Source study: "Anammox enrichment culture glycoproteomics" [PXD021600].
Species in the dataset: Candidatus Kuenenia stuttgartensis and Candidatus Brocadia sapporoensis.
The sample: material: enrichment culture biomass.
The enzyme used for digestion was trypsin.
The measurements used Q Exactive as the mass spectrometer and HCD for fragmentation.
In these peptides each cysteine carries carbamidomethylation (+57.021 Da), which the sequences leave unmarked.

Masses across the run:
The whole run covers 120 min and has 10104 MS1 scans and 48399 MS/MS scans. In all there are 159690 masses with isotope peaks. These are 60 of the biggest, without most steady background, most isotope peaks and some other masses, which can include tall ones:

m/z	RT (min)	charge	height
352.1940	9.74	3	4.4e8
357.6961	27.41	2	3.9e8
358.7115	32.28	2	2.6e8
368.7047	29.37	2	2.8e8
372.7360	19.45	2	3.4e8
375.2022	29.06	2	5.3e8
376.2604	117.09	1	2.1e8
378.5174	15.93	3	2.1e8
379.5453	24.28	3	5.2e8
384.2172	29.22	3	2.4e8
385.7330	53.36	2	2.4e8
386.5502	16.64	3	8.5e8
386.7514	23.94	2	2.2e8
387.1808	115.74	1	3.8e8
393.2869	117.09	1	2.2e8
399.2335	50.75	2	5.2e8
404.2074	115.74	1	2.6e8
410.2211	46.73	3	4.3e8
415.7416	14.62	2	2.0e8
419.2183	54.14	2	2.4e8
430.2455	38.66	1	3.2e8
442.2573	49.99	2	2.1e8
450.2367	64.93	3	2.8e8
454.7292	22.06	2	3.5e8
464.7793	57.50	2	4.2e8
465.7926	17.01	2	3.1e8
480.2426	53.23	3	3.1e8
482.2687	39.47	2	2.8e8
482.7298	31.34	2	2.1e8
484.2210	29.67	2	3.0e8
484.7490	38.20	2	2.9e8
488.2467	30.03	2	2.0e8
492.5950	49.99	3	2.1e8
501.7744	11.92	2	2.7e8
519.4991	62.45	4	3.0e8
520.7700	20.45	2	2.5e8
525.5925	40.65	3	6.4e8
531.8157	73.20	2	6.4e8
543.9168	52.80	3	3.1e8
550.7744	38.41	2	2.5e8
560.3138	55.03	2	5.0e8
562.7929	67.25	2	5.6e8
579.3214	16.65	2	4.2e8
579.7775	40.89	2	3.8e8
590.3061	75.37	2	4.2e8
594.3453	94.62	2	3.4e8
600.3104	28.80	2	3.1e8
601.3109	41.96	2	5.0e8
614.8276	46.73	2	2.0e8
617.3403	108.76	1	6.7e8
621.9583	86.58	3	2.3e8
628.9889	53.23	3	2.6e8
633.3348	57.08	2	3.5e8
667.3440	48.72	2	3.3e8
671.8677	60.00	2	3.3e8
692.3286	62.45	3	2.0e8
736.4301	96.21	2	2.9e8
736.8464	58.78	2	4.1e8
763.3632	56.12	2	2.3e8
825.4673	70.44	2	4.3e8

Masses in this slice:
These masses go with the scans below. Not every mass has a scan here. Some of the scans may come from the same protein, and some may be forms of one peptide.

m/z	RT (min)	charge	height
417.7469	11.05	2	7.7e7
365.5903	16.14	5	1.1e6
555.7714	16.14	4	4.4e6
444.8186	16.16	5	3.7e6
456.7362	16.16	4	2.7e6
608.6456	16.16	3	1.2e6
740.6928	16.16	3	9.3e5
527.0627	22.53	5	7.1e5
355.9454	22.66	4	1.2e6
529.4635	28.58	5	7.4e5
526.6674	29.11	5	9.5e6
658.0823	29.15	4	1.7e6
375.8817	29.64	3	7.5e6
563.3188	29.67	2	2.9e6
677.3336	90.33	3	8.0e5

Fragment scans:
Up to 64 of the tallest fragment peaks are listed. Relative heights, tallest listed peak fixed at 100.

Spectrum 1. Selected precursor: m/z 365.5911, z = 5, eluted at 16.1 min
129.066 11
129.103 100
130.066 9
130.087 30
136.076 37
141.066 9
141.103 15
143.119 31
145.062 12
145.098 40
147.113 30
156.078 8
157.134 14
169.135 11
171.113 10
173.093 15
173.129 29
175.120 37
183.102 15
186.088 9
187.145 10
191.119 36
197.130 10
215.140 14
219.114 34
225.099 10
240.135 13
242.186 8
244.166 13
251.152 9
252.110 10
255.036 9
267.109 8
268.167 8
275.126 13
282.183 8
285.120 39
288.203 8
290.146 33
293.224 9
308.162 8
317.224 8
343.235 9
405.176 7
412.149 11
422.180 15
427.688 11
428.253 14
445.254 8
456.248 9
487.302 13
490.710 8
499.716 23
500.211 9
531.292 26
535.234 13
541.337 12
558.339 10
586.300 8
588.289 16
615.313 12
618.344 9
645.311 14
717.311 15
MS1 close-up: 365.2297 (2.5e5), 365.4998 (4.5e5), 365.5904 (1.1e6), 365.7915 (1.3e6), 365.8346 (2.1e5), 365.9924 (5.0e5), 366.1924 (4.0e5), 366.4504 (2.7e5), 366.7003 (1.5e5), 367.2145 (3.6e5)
Possible peptides:
1) LKELGITAGSHSAHHHE	0.99
Source protein: Hydrazine dehydrogenase (kustc0694, Q1PW30, Kuenenia stuttgartiensis)
Peaks accounted for: 242.186 b2, 267.109 y2-H2O, 285.120 y2, 343.235 a3, 422.180 y3, 427.688 y7(2+), 490.710 y9-H2O(2+), 499.716 y9(2+), 535.234 y10(2+), 541.337 b5, 717.311 y6

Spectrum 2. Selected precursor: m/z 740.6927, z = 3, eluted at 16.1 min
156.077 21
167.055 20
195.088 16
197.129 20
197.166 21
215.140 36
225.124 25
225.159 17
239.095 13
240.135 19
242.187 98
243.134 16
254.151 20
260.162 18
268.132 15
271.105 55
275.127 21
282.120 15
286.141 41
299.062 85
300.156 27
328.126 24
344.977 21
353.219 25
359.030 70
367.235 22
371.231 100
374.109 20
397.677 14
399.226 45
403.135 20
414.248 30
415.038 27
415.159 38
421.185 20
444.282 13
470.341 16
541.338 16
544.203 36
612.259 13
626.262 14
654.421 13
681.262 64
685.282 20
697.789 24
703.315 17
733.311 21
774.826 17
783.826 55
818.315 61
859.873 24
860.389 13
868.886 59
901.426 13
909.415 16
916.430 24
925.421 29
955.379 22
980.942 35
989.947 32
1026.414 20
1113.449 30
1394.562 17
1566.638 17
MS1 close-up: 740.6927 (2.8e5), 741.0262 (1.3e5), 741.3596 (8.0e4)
Relative to scan 1, this peptide measures about 396.14 Da heavier. The two peak together, so the shorter may have broken off the longer in the ion source. Shared peaks include scan 1's b2 and b5. Shifted by that mass, divided by the ion's charge: scan 1's y2 to 681.262 (y6 here), y3 to 818.315 (y7 here), y6 to 1113.449 (y10 here), y9(2+) to 697.789 (y13(2+) here), y10(2+) to 733.311 (y14(2+) here).
Possible peptides:
1) LKELGITAGSHSAHHHESGHD	0.99
Source protein: Hydrazine dehydrogenase (kustc0694, Q1PW30, Kuenenia stuttgartiensis)
Peaks accounted for: 195.088 int(GH), 197.129 int(IT-H2O), 215.140 int(IT), 225.124 int(EL-H2O), 225.159 b2-NH3, 242.187 b2, 243.134 int(EL), 271.105 y2, 275.127 int(HH), 282.120 int(GSH), 300.156 int(ELG), 328.126 y3, 353.219 b3-H2O, 371.231 b3, 415.159 y4, 541.338 b5, 544.203 y5, 654.421 b6, 681.262 y6, 697.789 y13(2+), 733.311 y14(2+), 774.826 y15-H2O(2+), 783.826 y15(2+), 818.315 y7, 859.873 y17-H2O(2+), 868.886 y17(2+), 916.430 y18-H2O(2+), 925.421 y18(2+), 955.379 y8, 980.942 y19-H2O(2+), 989.947 y19(2+), 1026.414 y9, 1113.449 y10, 1394.562 y13, 1566.638 y15

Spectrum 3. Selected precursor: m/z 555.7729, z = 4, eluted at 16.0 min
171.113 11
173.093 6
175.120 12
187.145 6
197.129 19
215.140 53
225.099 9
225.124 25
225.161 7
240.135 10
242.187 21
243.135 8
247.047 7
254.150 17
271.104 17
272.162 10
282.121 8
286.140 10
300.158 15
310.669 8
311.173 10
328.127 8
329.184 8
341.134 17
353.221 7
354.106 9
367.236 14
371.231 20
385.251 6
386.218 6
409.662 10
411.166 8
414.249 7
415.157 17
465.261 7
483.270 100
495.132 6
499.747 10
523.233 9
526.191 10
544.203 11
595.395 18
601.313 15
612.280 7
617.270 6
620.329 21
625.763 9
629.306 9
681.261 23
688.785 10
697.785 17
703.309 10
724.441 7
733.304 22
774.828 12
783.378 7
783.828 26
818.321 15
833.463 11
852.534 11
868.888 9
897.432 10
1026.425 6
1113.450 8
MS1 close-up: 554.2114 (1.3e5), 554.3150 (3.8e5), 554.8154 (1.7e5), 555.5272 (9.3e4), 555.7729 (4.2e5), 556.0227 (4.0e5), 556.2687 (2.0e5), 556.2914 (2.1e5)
Same neutral mass as scan 2, at another charge and at about the same time. Shared peaks include scan 2's y6, y7, y9, y10, y13(2+), y14(2+), y15(2+) and y17(2+).
Possible peptides:
1) LKELGITAGSHSAHHHESGHD	0.99
Source protein: Hydrazine dehydrogenase (kustc0694, Q1PW30, Kuenenia stuttgartiensis)
Peaks accounted for: 225.161 b2-NH3, 242.187 b2, 254.150 int(GIT-H2O), 271.104 y2, 272.162 int(GIT), 282.121 int(GSH), 300.158 int(ELG), 328.127 y3, 341.134 y6(2+), 353.221 b3-H2O, 371.231 b3, 409.662 y7(2+), 411.166 int(HESG), 415.157 y4, 526.191 y5-H2O, 544.203 y5, 625.763 y11(2+), 681.261 y6, 688.785 y13-H2O(2+), 697.785 y13(2+), 733.304 y14(2+), 774.828 y15-H2O(2+), 783.828 y15(2+), 818.321 y7, 868.888 y17(2+), 1026.425 y9, 1113.450 y10

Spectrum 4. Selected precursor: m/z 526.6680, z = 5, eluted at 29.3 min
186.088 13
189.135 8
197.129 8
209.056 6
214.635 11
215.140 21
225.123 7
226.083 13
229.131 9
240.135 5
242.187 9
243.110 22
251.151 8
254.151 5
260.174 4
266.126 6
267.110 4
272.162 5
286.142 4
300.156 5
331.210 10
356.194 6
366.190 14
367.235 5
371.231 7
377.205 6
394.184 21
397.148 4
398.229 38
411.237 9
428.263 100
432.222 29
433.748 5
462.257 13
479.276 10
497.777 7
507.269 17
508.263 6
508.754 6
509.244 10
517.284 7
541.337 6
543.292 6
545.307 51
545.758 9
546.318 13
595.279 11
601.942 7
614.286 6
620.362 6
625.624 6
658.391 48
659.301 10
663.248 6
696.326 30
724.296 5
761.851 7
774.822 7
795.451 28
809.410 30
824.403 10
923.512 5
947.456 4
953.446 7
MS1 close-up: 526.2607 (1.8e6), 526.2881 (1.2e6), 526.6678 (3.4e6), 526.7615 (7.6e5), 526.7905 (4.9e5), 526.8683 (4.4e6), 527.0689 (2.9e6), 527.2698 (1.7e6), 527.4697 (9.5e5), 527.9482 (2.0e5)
Compared with scan 3, the neutral mass is about 409.24 Da heavier. Recurring here: scan 3's b2 and b3. Moved by the same mass, divided by the ion's charge: that scan's y4 to 824.403 (y8 here), y5 to 953.446 (y9 here), y6(2+) to 545.758 (y10(2+) here), y7(2+) to 614.286 (y11(2+) here).
Possible peptides:
1) LKELGITAGSHSAHHHESGHDPAAR[Methyl]	0.90
Source protein: Hydrazine dehydrogenase (kustc0694, Q1PW30, Kuenenia stuttgartiensis)
Peaks accounted for: 189.135 y1, 214.635 y4(2+), 240.135 int(PAA), 242.187 b2, 254.151 int(GIT-H2O), 260.174 y2, 272.162 int(GIT), 300.156 int(ELG), 331.210 y3, 371.231 b3, 397.148 int(SGHD), 411.237 y4-NH3, 428.263 y4, 541.337 b5, 543.292 y5, 545.307 b11-H2O(2+), 545.758 y10(2+), 601.942 y17(3+), 614.286 y11(2+), 625.624 y18(3+), 659.301 y19(3+), 761.851 y14(2+), 824.403 y8, 953.446 y9

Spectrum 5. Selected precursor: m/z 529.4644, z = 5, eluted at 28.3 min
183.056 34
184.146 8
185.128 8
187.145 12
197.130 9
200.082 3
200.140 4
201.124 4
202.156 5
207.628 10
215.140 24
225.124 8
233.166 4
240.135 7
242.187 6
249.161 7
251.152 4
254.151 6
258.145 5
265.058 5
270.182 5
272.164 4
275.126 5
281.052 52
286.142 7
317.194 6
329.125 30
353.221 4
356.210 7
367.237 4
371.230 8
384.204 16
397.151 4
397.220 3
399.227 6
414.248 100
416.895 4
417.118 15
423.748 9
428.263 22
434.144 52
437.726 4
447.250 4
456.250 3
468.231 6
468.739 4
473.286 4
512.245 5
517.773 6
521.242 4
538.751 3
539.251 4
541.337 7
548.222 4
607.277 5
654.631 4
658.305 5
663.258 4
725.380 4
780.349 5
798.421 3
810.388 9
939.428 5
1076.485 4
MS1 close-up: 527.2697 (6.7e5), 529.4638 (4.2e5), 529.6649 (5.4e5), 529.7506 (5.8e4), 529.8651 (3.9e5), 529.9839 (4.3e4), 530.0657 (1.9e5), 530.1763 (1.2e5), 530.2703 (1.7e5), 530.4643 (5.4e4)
Possible peptides: none found

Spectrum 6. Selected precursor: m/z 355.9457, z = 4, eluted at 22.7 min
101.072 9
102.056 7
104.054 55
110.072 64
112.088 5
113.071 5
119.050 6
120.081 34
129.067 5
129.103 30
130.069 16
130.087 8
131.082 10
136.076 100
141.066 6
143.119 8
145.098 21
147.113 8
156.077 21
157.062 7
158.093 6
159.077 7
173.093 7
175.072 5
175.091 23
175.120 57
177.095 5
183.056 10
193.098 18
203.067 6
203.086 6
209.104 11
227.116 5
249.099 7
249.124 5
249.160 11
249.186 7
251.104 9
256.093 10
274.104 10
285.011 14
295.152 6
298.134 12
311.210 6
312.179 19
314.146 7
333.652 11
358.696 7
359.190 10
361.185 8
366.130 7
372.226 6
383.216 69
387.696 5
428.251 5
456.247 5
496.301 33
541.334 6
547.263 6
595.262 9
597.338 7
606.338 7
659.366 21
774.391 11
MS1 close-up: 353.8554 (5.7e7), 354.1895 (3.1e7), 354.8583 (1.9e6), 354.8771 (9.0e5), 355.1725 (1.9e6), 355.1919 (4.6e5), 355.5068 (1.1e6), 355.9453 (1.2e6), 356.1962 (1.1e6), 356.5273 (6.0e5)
Compared with scan 1, this peptide measures about 403.17 Da lighter. Shared peaks include scan 1's b5. Shifted by that mass, divided by the ion's charge: that scan's y6 to 314.146 (y3 here), y9(2+) to 298.134 (y6(2+) here), y10(2+) to 333.652 (y7(2+) here).
Possible peptides:
1) LKELGITAGSHSAH	0.75
Source protein: Hydrazine dehydrogenase (kustc0694, Q1PW30, Kuenenia stuttgartiensis), if the peptide is right
Peaks accounted for: 102.056 Imm-E, 110.072 Imm-H, 156.077 y1, 209.104 y2-H2O, 227.116 y2, 298.134 y6(2+), 314.146 y3, 333.652 y7(2+), 541.334 b5, 595.262 y6

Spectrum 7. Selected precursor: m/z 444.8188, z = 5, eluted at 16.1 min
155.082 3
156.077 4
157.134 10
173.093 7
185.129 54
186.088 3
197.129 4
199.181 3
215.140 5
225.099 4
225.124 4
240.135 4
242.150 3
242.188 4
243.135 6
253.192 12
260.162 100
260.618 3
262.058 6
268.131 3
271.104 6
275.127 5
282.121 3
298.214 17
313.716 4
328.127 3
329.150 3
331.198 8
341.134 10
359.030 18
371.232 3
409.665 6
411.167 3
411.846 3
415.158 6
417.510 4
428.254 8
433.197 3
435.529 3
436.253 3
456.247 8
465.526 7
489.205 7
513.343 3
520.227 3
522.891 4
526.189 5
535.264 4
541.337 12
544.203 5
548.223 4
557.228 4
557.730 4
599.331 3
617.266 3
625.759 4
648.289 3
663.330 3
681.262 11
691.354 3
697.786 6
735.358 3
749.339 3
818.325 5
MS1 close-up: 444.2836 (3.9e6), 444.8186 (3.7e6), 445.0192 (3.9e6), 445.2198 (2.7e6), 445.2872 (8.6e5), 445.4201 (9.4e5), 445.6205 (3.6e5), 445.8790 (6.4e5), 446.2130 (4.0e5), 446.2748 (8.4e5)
The same neutral mass as scan 2, at another charge and at about the same time. Shared peaks include that scan's b5, y2, y3, y4, y5, y6, y7 and y13(2+).
Possible peptides:
1) LKELGITAGSHSAHHHESGHD	0.99
Source protein: Hydrazine dehydrogenase (kustc0694, Q1PW30, Kuenenia stuttgartiensis)
Peaks accounted for: 242.188 b2, 271.104 y2, 282.121 int(GSH), 328.127 y3, 341.134 y6(2+), 371.232 b3, 409.665 y7(2+), 411.167 int(HESG), 415.158 y4, 417.510 y11(3+), 428.254 int(KELG), 433.197 int(HSAH), 465.526 y13(3+), 489.205 y14(3+), 513.343 a5, 522.891 y15(3+), 526.189 y5-H2O, 541.337 b5, 544.203 y5, 548.223 y10-H2O(2+), 557.228 y10(2+), 557.730 y10(2+)+i, 625.759 y11(2+), 681.262 y6, 697.786 y13(2+), 818.325 y7

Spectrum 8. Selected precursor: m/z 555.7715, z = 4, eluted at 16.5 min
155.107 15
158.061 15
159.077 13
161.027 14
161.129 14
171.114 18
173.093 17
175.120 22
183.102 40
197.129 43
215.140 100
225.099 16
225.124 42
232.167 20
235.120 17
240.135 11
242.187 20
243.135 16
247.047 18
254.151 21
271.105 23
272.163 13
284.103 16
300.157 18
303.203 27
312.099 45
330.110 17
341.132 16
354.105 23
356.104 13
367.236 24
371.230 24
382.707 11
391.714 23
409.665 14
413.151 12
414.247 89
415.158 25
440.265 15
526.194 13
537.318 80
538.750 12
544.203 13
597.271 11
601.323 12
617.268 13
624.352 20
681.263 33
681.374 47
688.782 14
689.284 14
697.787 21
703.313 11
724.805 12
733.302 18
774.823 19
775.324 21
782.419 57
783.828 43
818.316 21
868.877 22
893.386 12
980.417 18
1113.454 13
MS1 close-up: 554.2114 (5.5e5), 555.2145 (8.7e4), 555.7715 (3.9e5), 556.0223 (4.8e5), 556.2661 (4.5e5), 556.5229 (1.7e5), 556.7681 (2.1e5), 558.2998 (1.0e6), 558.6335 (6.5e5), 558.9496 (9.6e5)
Same neutral mass as scan 2, in a different charge state and at about the same time. Shared peaks include scan 2's y5, y6, y7, y10, y13(2+), y14(2+), y15(2+) and y17(2+).
Possible peptides:
1) LKELGITAGSHSAHHHESGHD	0.99
Source protein: Hydrazine dehydrogenase (kustc0694, Q1PW30, Kuenenia stuttgartiensis)
Peaks accounted for: 242.187 b2, 254.151 int(GIT-H2O), 271.105 y2, 272.163 int(GIT), 300.157 int(ELG), 341.132 y6(2+), 371.230 b3, 409.665 y7(2+), 415.158 y4, 526.194 y5-H2O, 544.203 y5, 624.352 b13-H2O(2+), 681.263 y6, 688.782 y13-H2O(2+), 689.284 y13-H2O(2+)+i, 697.787 y13(2+), 733.302 y14(2+), 774.823 y15-H2O(2+), 775.324 y15-H2O(2+)+i, 783.828 y15(2+), 818.316 y7, 868.877 y17(2+), 1113.454 y10

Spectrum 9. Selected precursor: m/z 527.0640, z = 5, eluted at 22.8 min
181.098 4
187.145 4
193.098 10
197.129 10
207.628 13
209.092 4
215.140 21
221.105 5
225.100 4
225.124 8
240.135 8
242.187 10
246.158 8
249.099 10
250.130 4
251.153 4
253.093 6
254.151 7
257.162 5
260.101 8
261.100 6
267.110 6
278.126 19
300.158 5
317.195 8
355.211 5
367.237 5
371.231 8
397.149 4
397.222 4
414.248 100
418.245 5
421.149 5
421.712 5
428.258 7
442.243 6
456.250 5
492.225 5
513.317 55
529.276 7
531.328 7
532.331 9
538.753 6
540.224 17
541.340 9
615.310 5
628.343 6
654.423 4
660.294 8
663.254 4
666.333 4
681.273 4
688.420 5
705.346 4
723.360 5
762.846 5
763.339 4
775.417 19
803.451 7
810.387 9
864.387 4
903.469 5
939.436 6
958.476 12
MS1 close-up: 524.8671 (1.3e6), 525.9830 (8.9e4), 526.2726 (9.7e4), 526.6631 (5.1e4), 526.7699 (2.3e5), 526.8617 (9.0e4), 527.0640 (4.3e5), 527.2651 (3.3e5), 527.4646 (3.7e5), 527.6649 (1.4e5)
Possible peptides:
1) LKELGITAGSHSAHH[Oxidation]HESGHDPAAR	0.30
2) LKELGITAGSHSAH[Oxidation]HHESGHDPAAR	0.30
3) LKELGITAGSHSAHHH[Oxidation]ESGHDPAAR	0.05
Source protein: Hydrazine dehydrogenase (kustc0694, Q1PW30, Kuenenia stuttgartiensis), if the peptide is right
Fragments explained for the first candidate: 207.628 y4(2+), 240.135 int(PAA), 242.187 b2, 246.158 y2, 300.158 int(ELG), 317.195 y3, 371.231 b3, 397.149 int(SGHD), 397.222 y4-NH3, 414.248 y4, 529.276 y5, 538.753 y10(2+), 541.340 b5, 654.423 b6, 666.333 y6, 705.346 y7-H2O, 723.360 y7, 762.846 y14(2+), 810.387 y8, 939.436 y9

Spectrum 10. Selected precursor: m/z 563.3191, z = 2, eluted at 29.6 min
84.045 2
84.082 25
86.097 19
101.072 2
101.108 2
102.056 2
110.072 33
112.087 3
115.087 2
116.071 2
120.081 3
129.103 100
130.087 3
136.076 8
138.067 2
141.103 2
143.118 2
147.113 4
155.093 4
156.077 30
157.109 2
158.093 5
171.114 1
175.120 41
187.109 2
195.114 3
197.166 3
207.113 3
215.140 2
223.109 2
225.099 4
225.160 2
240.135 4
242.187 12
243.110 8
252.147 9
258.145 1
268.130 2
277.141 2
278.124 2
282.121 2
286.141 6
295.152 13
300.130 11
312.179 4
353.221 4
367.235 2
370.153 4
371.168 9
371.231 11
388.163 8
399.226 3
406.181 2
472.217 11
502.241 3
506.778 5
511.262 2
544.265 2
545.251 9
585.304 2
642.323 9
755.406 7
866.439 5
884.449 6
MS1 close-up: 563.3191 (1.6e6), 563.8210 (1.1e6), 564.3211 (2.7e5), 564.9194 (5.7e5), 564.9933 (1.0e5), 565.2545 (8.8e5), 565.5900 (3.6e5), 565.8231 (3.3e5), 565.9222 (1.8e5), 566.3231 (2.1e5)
Against scan 2, the neutral mass is about 1094.43 Da lighter. The peaks in common include that scan's b2 and b3. Shifted by that mass: scan 2's y13 to 300.130 (y3 here), y15 to 472.217 (y5 here).
Possible peptides:
1) LKELGITAGSH	0.99
Source protein: Hydrazine dehydrogenase (kustc0694, Q1PW30, Kuenenia stuttgartiensis)
Peaks accounted for: 84.045 Imm-E-H2O, 84.082 Imm-K-NH3, 86.097 Imm-L/I, 101.108 Imm-K, 102.056 Imm-E, 110.072 Imm-H, 138.067 y1-H2O, 156.077 y1, 225.099 y2-H2O, 225.160 b2-NH3, 242.187 b2, 243.110 y2, 282.121 y3-H2O, 300.130 y3, 353.221 b3-H2O, 371.168 y4, 371.231 b3, 472.217 y5, 506.778 y10(2+), 585.304 y6, 642.323 y7, 755.406 y8, 866.439 y9-H2O, 884.449 y9

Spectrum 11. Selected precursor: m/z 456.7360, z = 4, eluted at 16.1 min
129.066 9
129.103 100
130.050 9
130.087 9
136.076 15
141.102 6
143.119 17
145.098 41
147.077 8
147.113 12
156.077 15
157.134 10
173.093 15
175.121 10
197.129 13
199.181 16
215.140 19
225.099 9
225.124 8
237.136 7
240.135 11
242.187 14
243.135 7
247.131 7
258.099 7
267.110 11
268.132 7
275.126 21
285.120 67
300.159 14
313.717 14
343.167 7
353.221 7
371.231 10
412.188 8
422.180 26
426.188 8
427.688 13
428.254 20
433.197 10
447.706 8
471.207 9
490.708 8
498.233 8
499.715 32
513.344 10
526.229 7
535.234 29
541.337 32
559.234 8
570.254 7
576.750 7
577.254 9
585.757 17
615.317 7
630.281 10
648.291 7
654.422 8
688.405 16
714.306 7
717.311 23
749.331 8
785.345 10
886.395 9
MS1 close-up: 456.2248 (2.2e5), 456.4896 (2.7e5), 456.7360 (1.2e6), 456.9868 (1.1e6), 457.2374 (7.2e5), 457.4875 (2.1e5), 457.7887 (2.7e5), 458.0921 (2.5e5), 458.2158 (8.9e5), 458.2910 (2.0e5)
The same neutral mass as scan 1, in a different charge state and at about the same time. Shared peaks include that scan's b2, b5, y2, y3, y6, y7(2+), y9(2+) and y10(2+).
Possible peptides:
1) LKELGITAGSHSAHHHE	0.99
Source protein: Hydrazine dehydrogenase (kustc0694, Q1PW30, Kuenenia stuttgartiensis)
Peaks accounted for: 130.050 y1-H2O, 242.187 b2, 267.110 y2-H2O, 285.120 y2, 300.159 int(ELG), 353.221 b3-H2O, 371.231 b3, 412.188 int(HHH), 422.180 y3, 427.688 y7(2+), 428.254 int(KELG), 433.197 int(HSAH), 471.207 y8(2+), 490.708 y9-H2O(2+), 499.715 y9(2+), 513.344 a5, 526.229 y10-H2O(2+), 535.234 y10(2+), 541.337 b5, 559.234 y4, 576.750 y11-H2O(2+), 577.254 y11-H2O(2+)+i, 585.757 y11(2+), 630.281 y5, 654.422 b6, 717.311 y6

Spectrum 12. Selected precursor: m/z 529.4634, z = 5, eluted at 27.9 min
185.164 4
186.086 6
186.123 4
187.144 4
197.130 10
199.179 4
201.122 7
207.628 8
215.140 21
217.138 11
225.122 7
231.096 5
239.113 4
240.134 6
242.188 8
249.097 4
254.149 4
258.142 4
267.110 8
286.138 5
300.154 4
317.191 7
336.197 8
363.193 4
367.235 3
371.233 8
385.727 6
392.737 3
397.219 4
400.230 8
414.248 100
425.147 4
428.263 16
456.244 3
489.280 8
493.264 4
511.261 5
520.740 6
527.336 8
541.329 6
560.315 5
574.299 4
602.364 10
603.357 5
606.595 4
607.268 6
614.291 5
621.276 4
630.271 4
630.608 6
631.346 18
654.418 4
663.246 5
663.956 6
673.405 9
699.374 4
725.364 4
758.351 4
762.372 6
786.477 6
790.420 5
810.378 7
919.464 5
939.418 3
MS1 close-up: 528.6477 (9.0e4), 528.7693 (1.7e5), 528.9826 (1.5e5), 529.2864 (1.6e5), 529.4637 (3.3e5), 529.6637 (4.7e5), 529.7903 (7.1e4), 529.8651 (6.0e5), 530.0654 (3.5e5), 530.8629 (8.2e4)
Possible peptides:
1) LKELGITAGSHS[Formyl]AHHHESGHDPAAR	0.15
2) LKELGITAGS[Formyl]HSAHHHESGHDPAAR	0.15
3) LKELGIT[Formyl]AGSHSAHHHESGHDPAAR	0.05
Source protein: Hydrazine dehydrogenase (kustc0694, Q1PW30, Kuenenia stuttgartiensis), if the peptide is right
Fragments explained for the first candidate: 207.628 y4(2+), 240.134 int(PAA), 242.188 b2, 300.154 int(ELG), 317.191 y3, 371.233 b3, 397.219 y4-NH3, 414.248 y4, 511.261 y5-H2O, 541.329 b5, 606.595 y17(3+), 607.268 y11(2+), 630.271 y18(3+), 630.608 y18(3+)+i, 654.418 b6, 663.956 y19(3+), 758.351 y22(3+), 810.378 y8, 939.418 y9

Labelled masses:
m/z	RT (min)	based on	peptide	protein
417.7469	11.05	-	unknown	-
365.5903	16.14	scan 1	LKELGITAGSHSAHHHE	kustc0694
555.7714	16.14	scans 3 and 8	LKELGITAGSHSAHHHESGHD	kustc0694
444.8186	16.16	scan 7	LKELGITAGSHSAHHHESGHD	kustc0694
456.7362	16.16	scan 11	LKELGITAGSHSAHHHE	kustc0694
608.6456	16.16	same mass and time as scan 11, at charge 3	LKELGITAGSHSAHHHE	kustc0694
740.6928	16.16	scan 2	LKELGITAGSHSAHHHESGHD	kustc0694
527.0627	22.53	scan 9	LKELGITAGSHSAHH[Oxidation]HESGHDPAAR (only a guess)	kustc0694, if the peptide is right
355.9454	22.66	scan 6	LKELGITAGSHSAH (uncertain)	kustc0694, if the peptide is right
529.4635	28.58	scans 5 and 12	LKELGITAGSHS[Formyl]AHHHESGHDPAAR (only a guess)	kustc0694, if the peptide is right
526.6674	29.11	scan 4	LKELGITAGSHSAHHHESGHDPAAR[Methyl]	kustc0694
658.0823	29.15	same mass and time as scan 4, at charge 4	LKELGITAGSHSAHHHESGHDPAAR[Methyl]	kustc0694
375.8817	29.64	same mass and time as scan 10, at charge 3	LKELGITAGSH	kustc0694
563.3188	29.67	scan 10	LKELGITAGSH	kustc0694
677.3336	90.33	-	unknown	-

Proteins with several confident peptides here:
- Scans 1, 2, 3, 4, 7, 8, 10 and 11: 4 peptides of Hydrazine dehydrogenase (kustc0694, Q1PW30, Kuenenia stuttgartiensis). These scans cover residues 553-577 of its 582 residues. Scans 6, 9 and 12 may belong here too.